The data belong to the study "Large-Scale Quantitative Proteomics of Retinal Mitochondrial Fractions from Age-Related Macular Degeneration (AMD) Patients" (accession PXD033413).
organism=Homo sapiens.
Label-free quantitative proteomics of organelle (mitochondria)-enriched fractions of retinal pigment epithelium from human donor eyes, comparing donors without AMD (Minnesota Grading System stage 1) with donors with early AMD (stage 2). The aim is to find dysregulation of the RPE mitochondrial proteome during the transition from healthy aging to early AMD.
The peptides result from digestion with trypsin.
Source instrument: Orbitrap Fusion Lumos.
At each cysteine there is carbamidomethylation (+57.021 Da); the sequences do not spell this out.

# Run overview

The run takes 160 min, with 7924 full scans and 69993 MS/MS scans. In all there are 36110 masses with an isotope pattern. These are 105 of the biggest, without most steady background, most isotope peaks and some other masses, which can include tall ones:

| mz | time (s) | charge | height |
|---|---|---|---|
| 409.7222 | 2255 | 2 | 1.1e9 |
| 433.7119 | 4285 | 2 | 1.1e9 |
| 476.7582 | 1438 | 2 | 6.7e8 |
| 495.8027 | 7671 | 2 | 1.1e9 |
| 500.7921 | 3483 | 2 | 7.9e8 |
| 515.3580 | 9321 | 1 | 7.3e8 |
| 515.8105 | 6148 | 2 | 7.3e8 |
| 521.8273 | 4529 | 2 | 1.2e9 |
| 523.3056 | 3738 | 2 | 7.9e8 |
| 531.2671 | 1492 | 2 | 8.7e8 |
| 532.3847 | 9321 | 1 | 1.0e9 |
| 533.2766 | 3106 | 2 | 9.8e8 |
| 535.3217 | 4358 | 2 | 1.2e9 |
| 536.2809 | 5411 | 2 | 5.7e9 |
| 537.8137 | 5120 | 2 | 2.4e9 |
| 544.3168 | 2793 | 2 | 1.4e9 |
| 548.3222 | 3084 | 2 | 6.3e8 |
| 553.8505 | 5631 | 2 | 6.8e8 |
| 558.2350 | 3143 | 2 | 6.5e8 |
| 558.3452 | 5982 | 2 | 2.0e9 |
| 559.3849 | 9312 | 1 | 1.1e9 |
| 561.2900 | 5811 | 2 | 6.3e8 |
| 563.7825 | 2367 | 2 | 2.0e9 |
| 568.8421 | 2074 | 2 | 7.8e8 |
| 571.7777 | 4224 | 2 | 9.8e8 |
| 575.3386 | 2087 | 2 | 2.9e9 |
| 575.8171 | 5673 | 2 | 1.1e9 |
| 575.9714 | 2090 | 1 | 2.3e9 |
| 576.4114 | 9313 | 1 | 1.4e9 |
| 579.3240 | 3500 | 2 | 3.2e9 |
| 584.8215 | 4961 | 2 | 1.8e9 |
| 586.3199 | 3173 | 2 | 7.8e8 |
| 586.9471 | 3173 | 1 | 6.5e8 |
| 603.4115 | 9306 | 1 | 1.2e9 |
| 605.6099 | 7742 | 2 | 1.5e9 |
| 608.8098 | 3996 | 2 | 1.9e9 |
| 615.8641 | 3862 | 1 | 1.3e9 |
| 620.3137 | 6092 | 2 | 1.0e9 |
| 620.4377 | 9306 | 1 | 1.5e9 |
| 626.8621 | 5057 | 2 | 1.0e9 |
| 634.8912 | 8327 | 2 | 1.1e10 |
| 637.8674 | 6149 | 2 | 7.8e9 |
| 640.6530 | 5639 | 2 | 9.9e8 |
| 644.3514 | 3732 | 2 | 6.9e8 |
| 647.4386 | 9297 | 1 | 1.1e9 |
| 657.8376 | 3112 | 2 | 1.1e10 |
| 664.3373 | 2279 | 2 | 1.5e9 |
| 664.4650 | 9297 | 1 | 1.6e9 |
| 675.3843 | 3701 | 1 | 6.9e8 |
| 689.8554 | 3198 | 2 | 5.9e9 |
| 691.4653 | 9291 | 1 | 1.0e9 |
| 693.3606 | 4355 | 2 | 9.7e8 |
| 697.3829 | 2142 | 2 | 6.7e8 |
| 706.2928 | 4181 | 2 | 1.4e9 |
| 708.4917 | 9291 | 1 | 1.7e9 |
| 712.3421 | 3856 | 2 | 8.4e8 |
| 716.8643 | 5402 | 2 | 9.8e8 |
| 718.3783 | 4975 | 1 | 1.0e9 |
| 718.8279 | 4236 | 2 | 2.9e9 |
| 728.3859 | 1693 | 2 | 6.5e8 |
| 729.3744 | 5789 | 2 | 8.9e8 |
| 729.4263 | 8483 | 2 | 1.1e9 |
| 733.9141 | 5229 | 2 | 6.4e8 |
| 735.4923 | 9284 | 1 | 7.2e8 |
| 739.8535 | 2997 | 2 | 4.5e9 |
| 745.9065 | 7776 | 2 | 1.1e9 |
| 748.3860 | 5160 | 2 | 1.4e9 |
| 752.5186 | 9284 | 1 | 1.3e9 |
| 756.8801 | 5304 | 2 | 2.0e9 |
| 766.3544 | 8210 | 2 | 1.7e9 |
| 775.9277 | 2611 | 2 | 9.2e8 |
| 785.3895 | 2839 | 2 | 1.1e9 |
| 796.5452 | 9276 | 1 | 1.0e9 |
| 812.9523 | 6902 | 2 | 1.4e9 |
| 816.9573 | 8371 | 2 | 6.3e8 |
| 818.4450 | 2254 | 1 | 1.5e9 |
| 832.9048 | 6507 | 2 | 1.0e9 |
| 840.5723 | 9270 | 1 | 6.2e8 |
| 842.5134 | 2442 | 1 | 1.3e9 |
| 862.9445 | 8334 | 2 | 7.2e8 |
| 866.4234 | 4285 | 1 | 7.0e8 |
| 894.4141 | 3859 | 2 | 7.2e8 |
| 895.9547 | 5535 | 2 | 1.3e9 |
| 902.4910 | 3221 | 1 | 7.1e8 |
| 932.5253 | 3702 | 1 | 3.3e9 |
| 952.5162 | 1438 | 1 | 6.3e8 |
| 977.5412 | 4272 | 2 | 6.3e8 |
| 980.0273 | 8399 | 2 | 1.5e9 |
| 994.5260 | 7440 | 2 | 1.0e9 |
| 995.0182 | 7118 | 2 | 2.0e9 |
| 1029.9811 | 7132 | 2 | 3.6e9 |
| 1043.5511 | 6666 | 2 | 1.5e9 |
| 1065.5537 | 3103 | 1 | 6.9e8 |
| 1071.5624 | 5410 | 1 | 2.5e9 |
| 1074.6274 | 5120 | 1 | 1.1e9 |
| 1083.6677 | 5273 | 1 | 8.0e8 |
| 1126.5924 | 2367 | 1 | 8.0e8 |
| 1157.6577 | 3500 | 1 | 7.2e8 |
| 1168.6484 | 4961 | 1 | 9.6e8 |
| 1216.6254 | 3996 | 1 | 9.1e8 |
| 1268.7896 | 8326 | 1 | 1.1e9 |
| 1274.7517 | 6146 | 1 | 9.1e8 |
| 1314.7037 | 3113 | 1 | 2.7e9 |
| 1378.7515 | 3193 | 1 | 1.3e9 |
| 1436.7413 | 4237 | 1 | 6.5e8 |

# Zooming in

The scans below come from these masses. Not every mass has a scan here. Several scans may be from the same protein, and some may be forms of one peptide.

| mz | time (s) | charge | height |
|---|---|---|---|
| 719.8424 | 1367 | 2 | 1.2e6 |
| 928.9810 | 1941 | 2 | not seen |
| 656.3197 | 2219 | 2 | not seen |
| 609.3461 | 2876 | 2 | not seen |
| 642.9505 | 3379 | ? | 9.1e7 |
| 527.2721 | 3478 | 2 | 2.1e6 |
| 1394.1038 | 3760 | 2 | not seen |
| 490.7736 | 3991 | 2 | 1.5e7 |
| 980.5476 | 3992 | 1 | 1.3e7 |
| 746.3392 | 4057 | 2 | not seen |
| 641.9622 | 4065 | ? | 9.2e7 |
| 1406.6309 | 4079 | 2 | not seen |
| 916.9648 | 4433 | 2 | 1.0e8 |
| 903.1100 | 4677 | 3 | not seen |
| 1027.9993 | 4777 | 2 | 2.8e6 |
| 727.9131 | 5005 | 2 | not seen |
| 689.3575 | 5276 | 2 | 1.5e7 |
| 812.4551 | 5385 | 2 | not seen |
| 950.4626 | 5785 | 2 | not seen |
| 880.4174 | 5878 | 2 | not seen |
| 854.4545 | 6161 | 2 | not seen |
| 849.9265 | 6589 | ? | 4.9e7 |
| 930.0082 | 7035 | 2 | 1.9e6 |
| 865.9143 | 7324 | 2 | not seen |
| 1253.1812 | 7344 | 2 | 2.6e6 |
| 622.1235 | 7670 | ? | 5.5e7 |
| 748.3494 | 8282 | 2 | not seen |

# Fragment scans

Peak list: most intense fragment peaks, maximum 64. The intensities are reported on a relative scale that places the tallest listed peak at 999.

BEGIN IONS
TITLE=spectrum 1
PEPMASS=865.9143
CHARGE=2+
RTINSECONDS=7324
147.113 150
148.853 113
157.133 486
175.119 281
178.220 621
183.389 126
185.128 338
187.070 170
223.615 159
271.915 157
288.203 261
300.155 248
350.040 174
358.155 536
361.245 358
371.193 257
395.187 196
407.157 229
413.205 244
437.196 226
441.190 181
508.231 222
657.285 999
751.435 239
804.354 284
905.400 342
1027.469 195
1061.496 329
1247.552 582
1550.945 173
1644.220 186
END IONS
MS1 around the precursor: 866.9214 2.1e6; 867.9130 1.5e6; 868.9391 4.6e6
Peak identities:
358.155: y3 +HAM
657.285: y6 +PAM
804.354: y7 +F
905.400: y8 +T
1061.496: y10 +GV
1247.552: y12 +GE
185.128: b2 +AL
371.193: b4 +EG
157.133: a2
187.070: EG internal
300.155: LEG internal
437.196: PAMH internal
508.231: PAMHA internal
Rank 1: ALEGLGEGVTFPAMHAM
Confidence: very strong

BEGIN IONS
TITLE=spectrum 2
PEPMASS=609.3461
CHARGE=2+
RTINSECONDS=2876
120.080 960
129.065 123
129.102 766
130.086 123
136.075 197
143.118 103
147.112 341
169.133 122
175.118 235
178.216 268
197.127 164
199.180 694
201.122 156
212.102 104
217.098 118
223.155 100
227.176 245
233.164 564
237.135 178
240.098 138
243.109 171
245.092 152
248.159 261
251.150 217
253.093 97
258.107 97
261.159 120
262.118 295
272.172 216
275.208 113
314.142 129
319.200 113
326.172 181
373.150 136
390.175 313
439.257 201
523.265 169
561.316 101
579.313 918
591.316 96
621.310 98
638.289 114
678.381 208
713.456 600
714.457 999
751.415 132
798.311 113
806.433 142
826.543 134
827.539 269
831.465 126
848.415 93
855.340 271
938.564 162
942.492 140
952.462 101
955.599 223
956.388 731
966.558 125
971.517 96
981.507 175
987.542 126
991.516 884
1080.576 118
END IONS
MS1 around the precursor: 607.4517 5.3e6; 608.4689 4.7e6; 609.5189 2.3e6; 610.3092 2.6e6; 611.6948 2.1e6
Peak identities:
147.112: y1 +K
248.159: y2 +T
319.200: y3 +A
579.313: y5 +PY
678.381: y6 +V
806.433: y7 +Q
991.516: y9 +GQ
227.176: b2 +IL
129.102: y1-H2O
130.086: y1-NH3
199.180: a2
136.075: imm(Y)
Rank 1: ILGQQVPYATK
Confidence: very strong

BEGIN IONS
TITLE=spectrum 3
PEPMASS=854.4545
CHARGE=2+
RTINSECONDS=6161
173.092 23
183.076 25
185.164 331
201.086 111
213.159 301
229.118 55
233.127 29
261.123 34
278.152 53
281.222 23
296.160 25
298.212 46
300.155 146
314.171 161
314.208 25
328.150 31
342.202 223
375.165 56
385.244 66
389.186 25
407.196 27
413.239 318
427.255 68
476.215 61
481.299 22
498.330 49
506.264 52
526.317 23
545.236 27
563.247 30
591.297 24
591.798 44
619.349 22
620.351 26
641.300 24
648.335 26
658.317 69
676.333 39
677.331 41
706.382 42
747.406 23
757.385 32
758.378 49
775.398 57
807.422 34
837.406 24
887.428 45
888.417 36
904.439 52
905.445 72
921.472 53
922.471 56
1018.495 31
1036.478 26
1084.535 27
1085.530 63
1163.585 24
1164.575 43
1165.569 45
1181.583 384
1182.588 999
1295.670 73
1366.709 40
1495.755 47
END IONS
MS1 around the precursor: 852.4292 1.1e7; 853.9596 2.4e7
Peak identities:
278.152: y2 +MK
407.196: y3 +E
506.264: y4 +V
619.349: y5 +L
706.382: y6 +S
807.422: y7 +T
921.472: y8 +N
1084.535: y9 +Y
1181.583: y10 +P
591.297: y10^2+
213.159: b2 +LV
342.202: b3 +E
413.239: b4 +A
261.123: y2-NH3
389.186: y3-H2O
904.439: y8-NH3
1163.585: y10-H2O
185.164: a2
314.208: a3
385.244: a4
173.092: EA-CO internal
183.076: EA-H2O internal
201.086: EA internal
229.118: VE internal
296.160: EAL-H2O internal
300.155: VEA internal
314.171: EAL internal
375.165: PYN internal
476.215: PYNT internal
563.247: PYNTS internal
676.333: PYNTSL internal
591.798: y10^2+ 13C
620.351: y5 13C
677.331: PYNTSL internal 13C
905.445: y8-NH3 13C
922.471: y8 13C
1085.530: y9 13C
1182.588: y10 13C
Rank 1: LVEALPYNTSLVEMK as its M+1 isotope
Confidence: strong

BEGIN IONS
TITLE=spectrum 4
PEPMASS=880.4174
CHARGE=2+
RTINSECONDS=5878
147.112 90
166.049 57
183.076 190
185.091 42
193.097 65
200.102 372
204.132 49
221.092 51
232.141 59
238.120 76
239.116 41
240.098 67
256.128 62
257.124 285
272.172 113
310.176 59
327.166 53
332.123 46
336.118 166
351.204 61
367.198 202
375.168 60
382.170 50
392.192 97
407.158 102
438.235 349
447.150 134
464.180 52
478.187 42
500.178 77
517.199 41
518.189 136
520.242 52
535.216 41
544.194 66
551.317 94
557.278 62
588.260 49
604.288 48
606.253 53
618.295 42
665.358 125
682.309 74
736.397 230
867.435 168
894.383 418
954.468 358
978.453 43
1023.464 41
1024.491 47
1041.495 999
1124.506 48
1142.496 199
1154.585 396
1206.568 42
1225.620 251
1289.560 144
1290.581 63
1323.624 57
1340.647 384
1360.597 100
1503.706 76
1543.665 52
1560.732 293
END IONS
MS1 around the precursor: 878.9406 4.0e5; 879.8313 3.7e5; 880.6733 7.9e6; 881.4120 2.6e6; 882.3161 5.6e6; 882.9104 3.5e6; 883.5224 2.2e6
Peak identities:
147.112: y1 +K
310.176: y2 +Y
367.198: y3 +G
438.235: y4 +A
551.317: y5 +I
665.358: y6 +N
736.397: y7 +A
867.435: y8 +M
954.468: y9 +S
1041.495: y10 +S
1154.585: y11 +L
1225.620: y12 +A
1340.647: y13 +D
1503.706: y14 +Y
1560.732: y15 +G
200.102: b2 +AQ
257.124: b3 +G
535.216: b5 +YD
606.253: b6 +A
1323.624: y13-NH3
183.076: b2-NH3
239.116: b3-H2O
240.098: b3-NH3
517.199: b5-H2O
518.189: b5-NH3
193.097: GY-CO internal
221.092: GY internal
336.118: GYD internal
407.158: GYDA internal
464.180: QGYD internal
Rank 1: AQGYDALSSMANIAGYK
Confidence: very strong

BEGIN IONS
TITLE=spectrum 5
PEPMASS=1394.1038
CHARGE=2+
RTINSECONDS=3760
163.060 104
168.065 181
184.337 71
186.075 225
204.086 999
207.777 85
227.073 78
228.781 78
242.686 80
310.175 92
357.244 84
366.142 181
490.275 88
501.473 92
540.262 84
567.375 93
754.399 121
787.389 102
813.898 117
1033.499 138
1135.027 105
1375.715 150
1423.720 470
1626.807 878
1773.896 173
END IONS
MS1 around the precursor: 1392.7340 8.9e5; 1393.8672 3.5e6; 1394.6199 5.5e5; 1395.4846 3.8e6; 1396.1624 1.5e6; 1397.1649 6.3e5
Peak identities:
490.275: y4
787.389: b7
168.065: HexNAc-2H2O
186.075: HexNAc-H2O
204.086: HexNAc
366.142: HexHexNAc
813.898: Y2+Fuc^2+
1423.720: Y1+Fuc
1626.807: Y2+Fuc
Rank 1: NNSRIAMLR, glycosylated (about 1712 Da of glycan, composition uncertain), taking the precursor as the M+1 isotope peak
Confidence: strong

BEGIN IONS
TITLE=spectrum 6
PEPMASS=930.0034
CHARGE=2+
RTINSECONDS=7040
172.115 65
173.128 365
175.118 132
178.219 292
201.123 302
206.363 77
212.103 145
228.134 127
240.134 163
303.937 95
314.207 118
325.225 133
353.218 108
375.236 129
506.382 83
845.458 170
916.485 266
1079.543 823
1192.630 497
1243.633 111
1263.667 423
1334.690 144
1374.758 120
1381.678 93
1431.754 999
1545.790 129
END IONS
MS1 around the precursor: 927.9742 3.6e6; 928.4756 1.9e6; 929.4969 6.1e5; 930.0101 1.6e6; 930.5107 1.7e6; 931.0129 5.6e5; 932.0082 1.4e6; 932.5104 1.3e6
Peak identities:
175.118: y1 +R
375.236: y3 +SL
916.485: y8
1079.543: y9 +Y
1192.630: y10 +I
1263.667: y11 +A
1334.690: y12 +A
1431.754: y13 +P
1545.790: y14 +N
201.123: b2 +SL
314.207: b3 +L
173.128: a2
212.103: NP internal
228.134: LN internal
240.134: PAA internal
353.218: PAAI internal
Rank 1: SLLNPAAIYANNEISLR
Confidence: very strong

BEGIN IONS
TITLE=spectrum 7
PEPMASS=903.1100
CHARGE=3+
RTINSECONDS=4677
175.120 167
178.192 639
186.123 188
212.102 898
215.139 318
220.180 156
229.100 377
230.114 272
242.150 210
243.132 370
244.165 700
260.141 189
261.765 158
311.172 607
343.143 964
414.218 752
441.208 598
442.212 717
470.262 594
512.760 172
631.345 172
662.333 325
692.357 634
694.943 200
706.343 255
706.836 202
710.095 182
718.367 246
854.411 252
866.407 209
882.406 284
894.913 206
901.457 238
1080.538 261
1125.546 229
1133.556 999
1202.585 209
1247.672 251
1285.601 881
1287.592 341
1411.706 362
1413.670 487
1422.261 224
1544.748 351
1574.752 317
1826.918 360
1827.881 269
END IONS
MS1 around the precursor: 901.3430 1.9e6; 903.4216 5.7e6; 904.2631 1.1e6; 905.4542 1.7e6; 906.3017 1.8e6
Peak identities:
692.357: y6
1285.601: y11
1544.748: y13 +MK
1133.556: y20^2+
229.100: b2 +MP
343.143: b3 +N
442.212: b4 +V
882.406: b8
242.150: y2-H2O
243.132: y2-NH3
414.218: a4
854.411: a8
311.172: PNV internal
441.208: PNTQ internal
Rank 1: MPNVPNTQPAIMKPTEEHPAYTQI
Confidence: strong

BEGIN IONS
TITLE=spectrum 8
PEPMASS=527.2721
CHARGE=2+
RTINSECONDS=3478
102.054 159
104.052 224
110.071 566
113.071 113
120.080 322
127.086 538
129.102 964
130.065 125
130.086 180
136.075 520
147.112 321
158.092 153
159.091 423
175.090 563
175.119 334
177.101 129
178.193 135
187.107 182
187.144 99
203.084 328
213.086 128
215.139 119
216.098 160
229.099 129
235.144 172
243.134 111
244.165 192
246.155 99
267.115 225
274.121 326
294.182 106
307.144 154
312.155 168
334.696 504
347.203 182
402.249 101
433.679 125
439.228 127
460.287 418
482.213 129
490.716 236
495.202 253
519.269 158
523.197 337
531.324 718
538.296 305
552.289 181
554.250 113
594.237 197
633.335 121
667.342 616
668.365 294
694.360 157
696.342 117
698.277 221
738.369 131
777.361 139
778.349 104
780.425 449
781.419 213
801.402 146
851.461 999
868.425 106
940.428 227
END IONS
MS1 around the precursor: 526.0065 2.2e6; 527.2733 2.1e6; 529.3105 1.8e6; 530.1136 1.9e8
Peak identities:
175.119: y1 +R
439.228: y3 +TY
538.296: y4 +V
667.342: y5 +E
780.425: y6 +L
851.461: y7 +A
203.084: b2 +AM
274.121: b3 +A
158.092: y1-NH3
175.090: a2
102.054: imm(E)
104.052: imm(M)
136.075: imm(Y)
Rank 1: AMALEVTYR
Confidence: very strong

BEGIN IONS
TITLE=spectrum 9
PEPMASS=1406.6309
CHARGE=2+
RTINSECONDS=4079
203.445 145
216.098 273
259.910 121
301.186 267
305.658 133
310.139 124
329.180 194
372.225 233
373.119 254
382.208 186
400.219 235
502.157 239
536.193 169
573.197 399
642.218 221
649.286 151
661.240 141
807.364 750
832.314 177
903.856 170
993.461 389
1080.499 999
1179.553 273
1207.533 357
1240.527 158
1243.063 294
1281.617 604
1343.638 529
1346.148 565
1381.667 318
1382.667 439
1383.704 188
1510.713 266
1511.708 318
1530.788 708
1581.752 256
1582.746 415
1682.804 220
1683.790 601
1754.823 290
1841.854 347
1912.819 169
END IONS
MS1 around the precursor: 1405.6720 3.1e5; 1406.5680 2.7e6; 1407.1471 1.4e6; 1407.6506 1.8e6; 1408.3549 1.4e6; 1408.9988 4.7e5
Peak identities:
649.286: y6
807.364: y8 +GT
993.461: y10 +SV
1080.499: y11 +S
1179.553: y12 +V
1381.667: y14 +TT
1510.713: y15 +E
1581.752: y16 +A
1682.804: y17 +T
216.098: b3 +SAG
329.180: b4 +L
400.219: b5 +A
382.208: b5-H2O
301.186: a4
372.225: a5
373.119: PDC internal
502.157: PDCE internal
573.197: PDCEA internal
1382.667: y14 13C
1511.708: y15 13C
1582.746: y16 13C
Rank 1: SAGLAPDCEASATAETTVSSVGTCE[+14.0157]AAGK
Confidence: very weak

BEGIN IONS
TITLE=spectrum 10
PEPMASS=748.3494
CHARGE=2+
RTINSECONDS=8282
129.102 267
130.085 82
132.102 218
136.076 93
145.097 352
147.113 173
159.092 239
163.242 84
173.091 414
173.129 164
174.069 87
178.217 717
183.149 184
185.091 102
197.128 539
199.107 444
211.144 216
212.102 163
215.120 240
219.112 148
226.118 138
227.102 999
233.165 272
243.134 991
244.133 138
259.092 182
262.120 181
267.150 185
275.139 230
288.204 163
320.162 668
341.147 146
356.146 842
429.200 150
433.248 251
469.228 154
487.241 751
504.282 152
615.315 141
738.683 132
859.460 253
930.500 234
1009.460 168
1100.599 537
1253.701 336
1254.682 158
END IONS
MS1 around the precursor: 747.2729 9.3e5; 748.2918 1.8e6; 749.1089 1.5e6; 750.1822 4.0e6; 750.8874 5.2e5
Peak identities:
132.102: y1 +I
487.241: y4 +PEE
173.091: b2 +TA
320.162: b3 +F
433.248: b4 +L
504.282: b5 +A
1009.460: b9
243.134: y2-H2O
469.228: y4-H2O
615.315: b6-H2O
145.097: a2
341.147: NPE internal
356.146: PEE internal
429.200: LAED internal
Rank 1: TAFLAEDFNPEEI
Confidence: very strong

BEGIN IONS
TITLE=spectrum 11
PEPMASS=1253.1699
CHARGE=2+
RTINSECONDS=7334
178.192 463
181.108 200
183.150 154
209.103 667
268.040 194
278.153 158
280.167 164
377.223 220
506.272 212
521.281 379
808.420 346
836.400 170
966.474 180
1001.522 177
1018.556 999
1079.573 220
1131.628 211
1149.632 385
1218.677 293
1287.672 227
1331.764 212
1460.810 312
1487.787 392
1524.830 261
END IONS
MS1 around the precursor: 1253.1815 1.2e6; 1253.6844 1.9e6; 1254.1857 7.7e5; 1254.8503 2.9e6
Peak identities:
278.153: y2 +MK
377.223: y3 +V
521.281: y5 +GS
808.420: y8 +STV
1018.556: y10 +PL
1131.628: y11 +L
1218.677: y12 +S
1331.764: y13 +I
1460.810: y14 +E
209.103: b2 +HA
506.272: b5 +PLS
1287.672: b12
1487.787: b14 +SL
1001.522: y10-NH3
181.108: a2
Rank 1: HAPLSPNQTVEISLPLSTVGSVMK
Confidence: strong

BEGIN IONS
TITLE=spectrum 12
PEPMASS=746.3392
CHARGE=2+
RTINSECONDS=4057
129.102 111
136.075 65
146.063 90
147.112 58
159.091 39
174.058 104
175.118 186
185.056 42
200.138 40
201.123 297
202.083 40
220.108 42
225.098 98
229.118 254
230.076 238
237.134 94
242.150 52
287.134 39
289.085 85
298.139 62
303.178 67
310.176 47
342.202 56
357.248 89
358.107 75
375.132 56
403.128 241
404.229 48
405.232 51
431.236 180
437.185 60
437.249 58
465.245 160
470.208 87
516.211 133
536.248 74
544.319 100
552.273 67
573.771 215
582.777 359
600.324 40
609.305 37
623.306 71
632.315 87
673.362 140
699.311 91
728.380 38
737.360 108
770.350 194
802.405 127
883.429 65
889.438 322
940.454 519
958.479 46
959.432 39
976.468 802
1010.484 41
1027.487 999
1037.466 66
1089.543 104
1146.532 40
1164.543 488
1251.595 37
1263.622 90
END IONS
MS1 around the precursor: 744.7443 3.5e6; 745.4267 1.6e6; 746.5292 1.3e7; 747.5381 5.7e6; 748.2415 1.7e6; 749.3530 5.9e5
Peak identities:
175.118: y1 +R
303.178: y2 +Q
431.236: y3 +Q
544.319: y4 +I
673.362: y5 +E
802.405: y6 +E
889.438: y7 +S
976.468: y8 +S
1089.543: y9 +L
174.058: b1 +[+42.0106]-M
289.085: b2 +D
403.128: b3 +N
516.211: b4 +L
146.063: a1
375.132: a3
Rank 1: [+42.0106]-MDNLSSEEIQQR
Confidence: very strong
Apparently also in the isolation window: DIVHSGLAYTMER (2+), giving b2 229.118, b4 465.245, y4 536.248, b5 552.273, y5 699.311, y6 770.350, y7 883.429, y8 940.454, y9 1027.487, y10 1164.543

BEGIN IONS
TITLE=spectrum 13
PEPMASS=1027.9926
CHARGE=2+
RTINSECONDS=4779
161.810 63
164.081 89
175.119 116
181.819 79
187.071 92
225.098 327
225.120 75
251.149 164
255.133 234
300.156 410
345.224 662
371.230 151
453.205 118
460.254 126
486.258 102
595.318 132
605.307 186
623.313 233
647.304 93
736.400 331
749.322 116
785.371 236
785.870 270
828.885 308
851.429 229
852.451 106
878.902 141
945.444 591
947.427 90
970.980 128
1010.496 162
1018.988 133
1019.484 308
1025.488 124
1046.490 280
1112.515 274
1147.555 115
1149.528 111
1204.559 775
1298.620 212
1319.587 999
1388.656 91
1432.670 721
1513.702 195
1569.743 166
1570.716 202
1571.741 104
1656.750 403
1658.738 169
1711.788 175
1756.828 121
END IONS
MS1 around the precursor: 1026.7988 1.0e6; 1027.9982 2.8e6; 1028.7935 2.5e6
Peak identities: -
Rank 1: no confident match

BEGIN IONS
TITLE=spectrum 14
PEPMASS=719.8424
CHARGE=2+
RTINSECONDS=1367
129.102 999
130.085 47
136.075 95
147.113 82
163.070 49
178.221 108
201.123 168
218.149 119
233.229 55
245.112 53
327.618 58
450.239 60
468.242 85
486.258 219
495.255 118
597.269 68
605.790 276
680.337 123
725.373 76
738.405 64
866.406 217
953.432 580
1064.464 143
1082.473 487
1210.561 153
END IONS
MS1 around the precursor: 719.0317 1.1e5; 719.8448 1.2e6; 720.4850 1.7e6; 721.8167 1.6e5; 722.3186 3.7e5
Peak identities:
147.113: y1 +K
218.149: y2 +A
495.255: y5 +GGY
680.337: y7 +GQ
866.406: y9 +GE
953.432: y10 +S
1082.473: y11 +E
1210.561: y12 +K
605.790: y12^2+
486.258: b4
129.102: y1-H2O
130.085: y1-NH3
1064.464: y11-H2O
597.269: y12-NH3^2+
468.242: b4-H2O
201.123: a2
136.075: imm(Y)
Rank 1: DLKESGEGQGGYAK
Confidence: very strong

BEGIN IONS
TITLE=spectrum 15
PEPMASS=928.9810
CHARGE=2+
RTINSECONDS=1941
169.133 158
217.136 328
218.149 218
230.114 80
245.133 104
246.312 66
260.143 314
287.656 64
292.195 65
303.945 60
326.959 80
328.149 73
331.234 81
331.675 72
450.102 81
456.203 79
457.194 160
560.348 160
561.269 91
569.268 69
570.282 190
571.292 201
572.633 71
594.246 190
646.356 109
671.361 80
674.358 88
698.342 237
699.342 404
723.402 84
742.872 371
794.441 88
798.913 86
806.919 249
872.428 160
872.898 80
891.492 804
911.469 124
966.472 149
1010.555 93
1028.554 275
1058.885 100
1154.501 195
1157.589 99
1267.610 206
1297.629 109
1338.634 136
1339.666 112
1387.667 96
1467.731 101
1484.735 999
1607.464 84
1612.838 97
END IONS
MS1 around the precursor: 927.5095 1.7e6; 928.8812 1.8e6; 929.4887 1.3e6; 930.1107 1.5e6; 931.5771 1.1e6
Peak identities:
218.149: y2 +AK
331.234: y3 +I
560.348: y5 +TQ
723.402: y6 +Y
794.441: y7 +A
891.492: y8 +P
1028.554: y9 +H
1157.589: y10 +E
1387.667: y12 +TE
1484.735: y13 +P
742.872: y13^2+
1612.838: y14 +K
806.919: y14^2+
872.428: y15^2+ +M
245.133: b2 +IM
966.472: b8
1297.629: b11 +PAY
1010.555: y9-H2O
1467.731: y13-NH3
217.136: a2
230.114: TQ internal
260.143: MK internal
328.149: PTE internal
457.194: PTEE internal
561.269: PAYTQ internal
594.246: PTEEH internal
Rank 1: IMKPTEEHPAYTQIAK
Confidence: very strong

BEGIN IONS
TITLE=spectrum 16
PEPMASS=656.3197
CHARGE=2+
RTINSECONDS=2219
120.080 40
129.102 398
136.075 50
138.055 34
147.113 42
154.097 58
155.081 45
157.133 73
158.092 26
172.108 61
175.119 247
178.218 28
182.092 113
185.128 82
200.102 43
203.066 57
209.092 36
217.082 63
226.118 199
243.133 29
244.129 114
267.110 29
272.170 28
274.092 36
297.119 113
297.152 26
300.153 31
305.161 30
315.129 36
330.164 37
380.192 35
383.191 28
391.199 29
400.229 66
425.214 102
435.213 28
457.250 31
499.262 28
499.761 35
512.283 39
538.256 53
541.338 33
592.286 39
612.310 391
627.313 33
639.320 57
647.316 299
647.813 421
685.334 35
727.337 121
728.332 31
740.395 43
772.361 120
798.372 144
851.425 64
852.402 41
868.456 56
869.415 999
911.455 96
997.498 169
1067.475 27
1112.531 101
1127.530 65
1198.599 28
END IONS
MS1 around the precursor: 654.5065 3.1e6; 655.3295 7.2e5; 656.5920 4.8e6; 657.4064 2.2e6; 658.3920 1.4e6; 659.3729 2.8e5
Peak identities:
175.119: y1 +R
391.199: y3 +TD
538.256: y4 +F
685.334: y5 +F
772.361: y6 +S
869.415: y7 +P
435.213: y7^2+
997.498: y8 +K
499.262: y8^2+
1112.531: y9 +D
592.286: y10^2+ +A
200.102: b2 +QA
315.129: b3 +D
627.313: b6 +KPS
158.092: y1-NH3
852.402: y7-NH3
182.092: b2-H2O
297.119: b3-H2O
425.214: b4-H2O
172.108: a2
647.316: prec-H2O^2+
647.813: prec-NH3^2+
217.082: TD internal
244.129: DK internal
120.080: imm(F)
Rank 1: QADKPSFFTDR
Confidence: very strong

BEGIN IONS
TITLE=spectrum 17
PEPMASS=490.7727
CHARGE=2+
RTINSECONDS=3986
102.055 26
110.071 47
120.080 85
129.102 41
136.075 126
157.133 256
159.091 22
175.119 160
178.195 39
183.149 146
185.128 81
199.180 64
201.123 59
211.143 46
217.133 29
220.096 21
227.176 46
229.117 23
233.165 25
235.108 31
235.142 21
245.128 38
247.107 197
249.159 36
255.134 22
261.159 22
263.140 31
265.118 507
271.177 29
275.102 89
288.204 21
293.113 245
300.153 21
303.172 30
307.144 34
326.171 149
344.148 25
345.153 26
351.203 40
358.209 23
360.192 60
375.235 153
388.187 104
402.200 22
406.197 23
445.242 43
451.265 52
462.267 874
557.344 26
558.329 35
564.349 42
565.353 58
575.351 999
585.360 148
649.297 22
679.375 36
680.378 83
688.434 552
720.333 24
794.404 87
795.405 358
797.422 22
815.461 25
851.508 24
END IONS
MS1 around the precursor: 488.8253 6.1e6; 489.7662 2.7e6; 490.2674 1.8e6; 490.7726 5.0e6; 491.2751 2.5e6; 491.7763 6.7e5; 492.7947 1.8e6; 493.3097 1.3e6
Peak identities:
175.119: y1 +R
288.204: y2 +L
375.235: y3 +S
462.267: y4 +S
575.351: y5 +L
688.434: y6 +I
293.113: b2 +EY
406.197: b3 +I
271.177: y2-NH3
358.209: y3-NH3
445.242: y4-NH3
557.344: y5-H2O
558.329: y5-NH3
275.102: b2-H2O
388.187: b3-H2O
102.055: a1
265.118: a2
199.180: IL-CO internal
201.123: LS internal
227.176: IL internal
136.075: imm(Y)
Rank 1: EYILSSLR
Confidence: very strong
Apparently also in the isolation window: ALDDIIYR (2+), giving b2 185.128, b3 300.153, y3 451.265, y4 564.349, y5 679.375, y6 794.404

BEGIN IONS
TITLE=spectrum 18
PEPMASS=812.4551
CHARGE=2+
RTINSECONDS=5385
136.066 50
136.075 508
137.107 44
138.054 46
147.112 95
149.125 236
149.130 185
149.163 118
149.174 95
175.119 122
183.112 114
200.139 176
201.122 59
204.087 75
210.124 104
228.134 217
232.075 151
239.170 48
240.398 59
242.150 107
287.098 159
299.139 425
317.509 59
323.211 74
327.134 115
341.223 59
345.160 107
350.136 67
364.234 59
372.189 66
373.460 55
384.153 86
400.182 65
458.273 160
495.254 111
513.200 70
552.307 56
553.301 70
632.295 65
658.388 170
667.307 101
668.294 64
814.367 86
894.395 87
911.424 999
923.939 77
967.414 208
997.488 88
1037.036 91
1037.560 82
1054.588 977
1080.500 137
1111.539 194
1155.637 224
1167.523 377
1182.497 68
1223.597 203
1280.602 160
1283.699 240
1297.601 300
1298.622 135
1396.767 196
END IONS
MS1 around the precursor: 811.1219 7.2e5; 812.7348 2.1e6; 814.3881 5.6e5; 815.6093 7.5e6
Peak identities:
175.119: y1 +R
458.273: y4 +PVS
658.388: y6 +SL
1054.588: y10
1155.637: y11 +T
1283.699: y12 +Q
1396.767: y13 +I
228.134: b2 +QV
341.223: b3 +I
1037.560: y10-NH3
210.124: b2-H2O
323.211: b3-H2O
552.307: b5-H2O
553.301: b5-NH3
200.139: a2
Rank 1: QVIQTPLADSLPVSR
Confidence: very strong
Apparently also in the isolation window: YYGESLPFGDNSFK (2+), giving y1 147.112, b2 327.134, b3 384.153, y4 495.254, b4 513.200, y6 667.307, y7 814.367, y8 911.424, y10 1111.539, y12 1297.601

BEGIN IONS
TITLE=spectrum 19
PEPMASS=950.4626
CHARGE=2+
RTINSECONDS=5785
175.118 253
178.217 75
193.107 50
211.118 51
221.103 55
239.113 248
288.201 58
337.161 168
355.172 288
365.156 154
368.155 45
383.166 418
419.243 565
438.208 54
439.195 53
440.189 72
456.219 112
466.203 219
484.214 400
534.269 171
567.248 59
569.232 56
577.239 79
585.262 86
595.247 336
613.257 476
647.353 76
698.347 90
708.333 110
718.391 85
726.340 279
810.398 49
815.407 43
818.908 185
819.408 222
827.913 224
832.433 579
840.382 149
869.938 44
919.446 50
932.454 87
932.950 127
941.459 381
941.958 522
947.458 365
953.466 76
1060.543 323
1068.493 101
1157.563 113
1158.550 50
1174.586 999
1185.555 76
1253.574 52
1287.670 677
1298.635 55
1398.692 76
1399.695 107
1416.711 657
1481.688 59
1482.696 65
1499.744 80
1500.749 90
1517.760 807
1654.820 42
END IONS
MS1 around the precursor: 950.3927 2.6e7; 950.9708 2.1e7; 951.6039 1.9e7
Peak identities:
175.118: y1 +R
288.201: y2 +I
419.243: y3 +M
534.269: y4 +D
647.353: y5 +I
718.391: y6 +A
832.433: y7 +N
947.458: y8 +D
1060.543: y9 +L
1174.586: y10 +N
1287.670: y11 +I
1416.711: y12 +E
1517.760: y13 +T
1654.820: y14 +H
827.913: y14^2+
383.166: b4
484.214: b5 +T
613.257: b6 +E
726.340: b7 +I
840.382: b8 +N
953.466: b9 +L
1068.493: b10 +D
1253.574: b12 +NA
1481.688: b14 +ID
815.407: y7-NH3
1157.563: y10-NH3
1398.692: y12-H2O
1399.695: y12-NH3
1499.744: y13-H2O
818.908: y14-H2O^2+
365.156: b4-H2O
466.203: b5-H2O
595.247: b6-H2O
708.333: b7-H2O
355.172: a4
456.219: a5
585.262: a6
698.347: a7
941.459: prec-H2O^2+
941.958: prec-NH3^2+
211.118: TH-CO internal
221.103: TH-H2O internal
239.113: TH internal
368.155: HTE internal
819.408: y14-H2O^2+ 13C
1482.696: b14 13C
1500.749: y13-H2O 13C
Rank 1: SGTHTEINLDNAIDMIR
Confidence: very strong

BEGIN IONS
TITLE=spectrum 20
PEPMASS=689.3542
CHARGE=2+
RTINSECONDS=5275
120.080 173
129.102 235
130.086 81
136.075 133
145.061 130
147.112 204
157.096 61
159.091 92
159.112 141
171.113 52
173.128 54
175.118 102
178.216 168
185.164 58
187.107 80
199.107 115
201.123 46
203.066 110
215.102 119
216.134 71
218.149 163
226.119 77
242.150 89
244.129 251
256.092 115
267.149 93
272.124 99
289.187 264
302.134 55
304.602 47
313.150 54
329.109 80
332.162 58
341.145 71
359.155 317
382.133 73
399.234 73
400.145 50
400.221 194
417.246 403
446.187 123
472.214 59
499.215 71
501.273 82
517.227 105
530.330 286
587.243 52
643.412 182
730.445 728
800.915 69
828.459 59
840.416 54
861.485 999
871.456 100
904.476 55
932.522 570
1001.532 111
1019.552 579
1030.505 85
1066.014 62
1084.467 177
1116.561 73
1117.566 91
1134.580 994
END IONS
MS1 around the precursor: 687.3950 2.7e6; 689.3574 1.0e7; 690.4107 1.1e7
Peak identities:
147.112: y1 +K
218.149: y2 +A
289.187: y3 +A
417.246: y4 +Q
530.330: y5 +I
643.412: y6 +L
730.445: y7 +S
861.485: y8 +M
932.522: y9 +A
1019.552: y10 +S
1134.580: y11 +D
145.061: b2 +SG
244.129: b3 +V
359.155: b4 +D
446.187: b5 +S
517.227: b6 +A
129.102: y1-H2O
130.086: y1-NH3
201.123: y2-NH3
399.234: y4-H2O
400.221: y4-NH3
501.273: y10-H2O^2+
1116.561: y11-H2O
226.119: b3-H2O
341.145: b4-H2O
499.215: b6-H2O
216.134: a3
157.096: GV internal
187.107: VD-CO internal
203.066: DS internal
215.102: VD internal
242.150: IQ internal
272.124: GVD internal
302.134: VDS internal
332.162: MSL internal
1117.566: y11-H2O 13C
Rank 1: SGVDSAMSLIQAAK
Confidence: very strong

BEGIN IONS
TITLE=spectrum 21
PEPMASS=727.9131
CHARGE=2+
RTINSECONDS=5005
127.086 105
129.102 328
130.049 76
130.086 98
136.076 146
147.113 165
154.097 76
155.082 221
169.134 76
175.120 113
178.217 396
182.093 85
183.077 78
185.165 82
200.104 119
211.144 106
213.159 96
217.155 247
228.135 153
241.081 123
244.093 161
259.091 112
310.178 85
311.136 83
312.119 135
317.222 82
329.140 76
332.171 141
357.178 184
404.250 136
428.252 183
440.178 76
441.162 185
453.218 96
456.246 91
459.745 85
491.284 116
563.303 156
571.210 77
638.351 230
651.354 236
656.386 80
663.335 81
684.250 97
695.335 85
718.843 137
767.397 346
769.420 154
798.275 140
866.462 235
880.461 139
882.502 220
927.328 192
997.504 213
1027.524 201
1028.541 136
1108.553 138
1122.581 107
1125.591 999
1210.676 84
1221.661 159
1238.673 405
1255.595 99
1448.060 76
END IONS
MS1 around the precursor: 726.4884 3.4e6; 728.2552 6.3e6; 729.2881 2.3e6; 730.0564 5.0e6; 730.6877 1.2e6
Peak identities:
217.155: y2 +VV
428.252: b4
769.420: b7 +VQN
882.502: b8 +L
1125.591: b11 +GGE
563.303: b11^2+
1238.673: b12 +L
211.144: b2-NH3
638.351: b6-NH3
1210.676: a12
228.135: LGG internal
244.093: GGE internal
357.178: EVQ internal
Rank 1: VKAEVQNLGGELVV
Confidence: moderate

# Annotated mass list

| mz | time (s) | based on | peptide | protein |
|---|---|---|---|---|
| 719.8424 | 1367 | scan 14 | DLKESGEGQGGYAK | NNT |
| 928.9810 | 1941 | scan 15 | IMKPTEEHPAYTQIAK | SCAMP1 |
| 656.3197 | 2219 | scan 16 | QADKPSFFTDR | NT5DC2 |
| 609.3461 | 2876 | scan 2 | ILGQQVPYATK | CHI3L1 |
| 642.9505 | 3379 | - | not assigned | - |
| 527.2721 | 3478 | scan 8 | AMALEVTYR | ATP5PB |
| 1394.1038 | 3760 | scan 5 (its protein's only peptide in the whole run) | NNSRIAMLR plus an N-glycan near 1712 Da; its composition is open, taking the precursor as the M+1 isotope peak | FRMPD2 (rests on one peptide) |
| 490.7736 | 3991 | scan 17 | EYILSSLR | SLC17A5 |
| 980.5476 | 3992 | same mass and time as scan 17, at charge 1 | EYILSSLR | SLC17A5 |
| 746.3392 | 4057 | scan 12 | [+42.0106]-MDNLSSEEIQQR | SNAP23 |
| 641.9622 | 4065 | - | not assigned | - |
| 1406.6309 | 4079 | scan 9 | SAGLAPDCEASATAETTVSSVGTCE[+14.0157]AAGK (only a guess) | HINT3, if the peptide is right |
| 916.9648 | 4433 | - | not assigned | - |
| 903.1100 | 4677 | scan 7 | MPNVPNTQPAIMKPTEEHPAYTQI | SCAMP1 |
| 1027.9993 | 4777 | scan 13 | not assigned | - |
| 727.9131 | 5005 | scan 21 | VKAEVQNLGGELVV (uncertain) | CTNNA1, if the peptide is right |
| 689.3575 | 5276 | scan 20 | SGVDSAMSLIQAAK | CTNNA1 |
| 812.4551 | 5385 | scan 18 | QVIQTPLADSLPVSR | SBF1 |
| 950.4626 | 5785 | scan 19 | SGTHTEINLDNAIDMIR | NNT |
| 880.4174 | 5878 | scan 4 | AQGYDALSSMANIAGYK | NNT |
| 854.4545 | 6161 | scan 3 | LVEALPYNTSLVEMK as its M+1 isotope | TMOD1 |
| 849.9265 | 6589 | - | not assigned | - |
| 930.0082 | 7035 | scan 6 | SLLNPAAIYANNEISLR | NT5DC2 |
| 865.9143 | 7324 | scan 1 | ALEGLGEGVTFPAMHAM | SLC17A5 |
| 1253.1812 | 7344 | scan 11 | HAPLSPNQTVEISLPLSTVGSVMK | AP1B1 |
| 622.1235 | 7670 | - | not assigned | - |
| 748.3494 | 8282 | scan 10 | TAFLAEDFNPEEI | RABL3 |

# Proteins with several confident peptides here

- Scans 1 and 17: 2 peptides of Sialin (SLC17A5, Q9NRA2). These scans cover residues 169-185 and 264-271 of its 495 residues.
- Scans 4, 14 and 19: 3 peptides of NAD(P) transhydrogenase, mitochondrial (NNT, Q13423). These scans cover residues 186-202, 277-290 and 906-922 of its 1086 residues.
- Scans 6 and 16: 2 peptides of 5'-nucleotidase domain-containing protein 2 (NT5DC2, Q9H857). These scans cover residues 49-65 and 297-307 of its 520 residues.
- Scans 7 and 15: 2 peptides of Secretory carrier-associated membrane protein 1 (SCAMP1, O15126). These scans cover residues 53-78 of its 338 residues.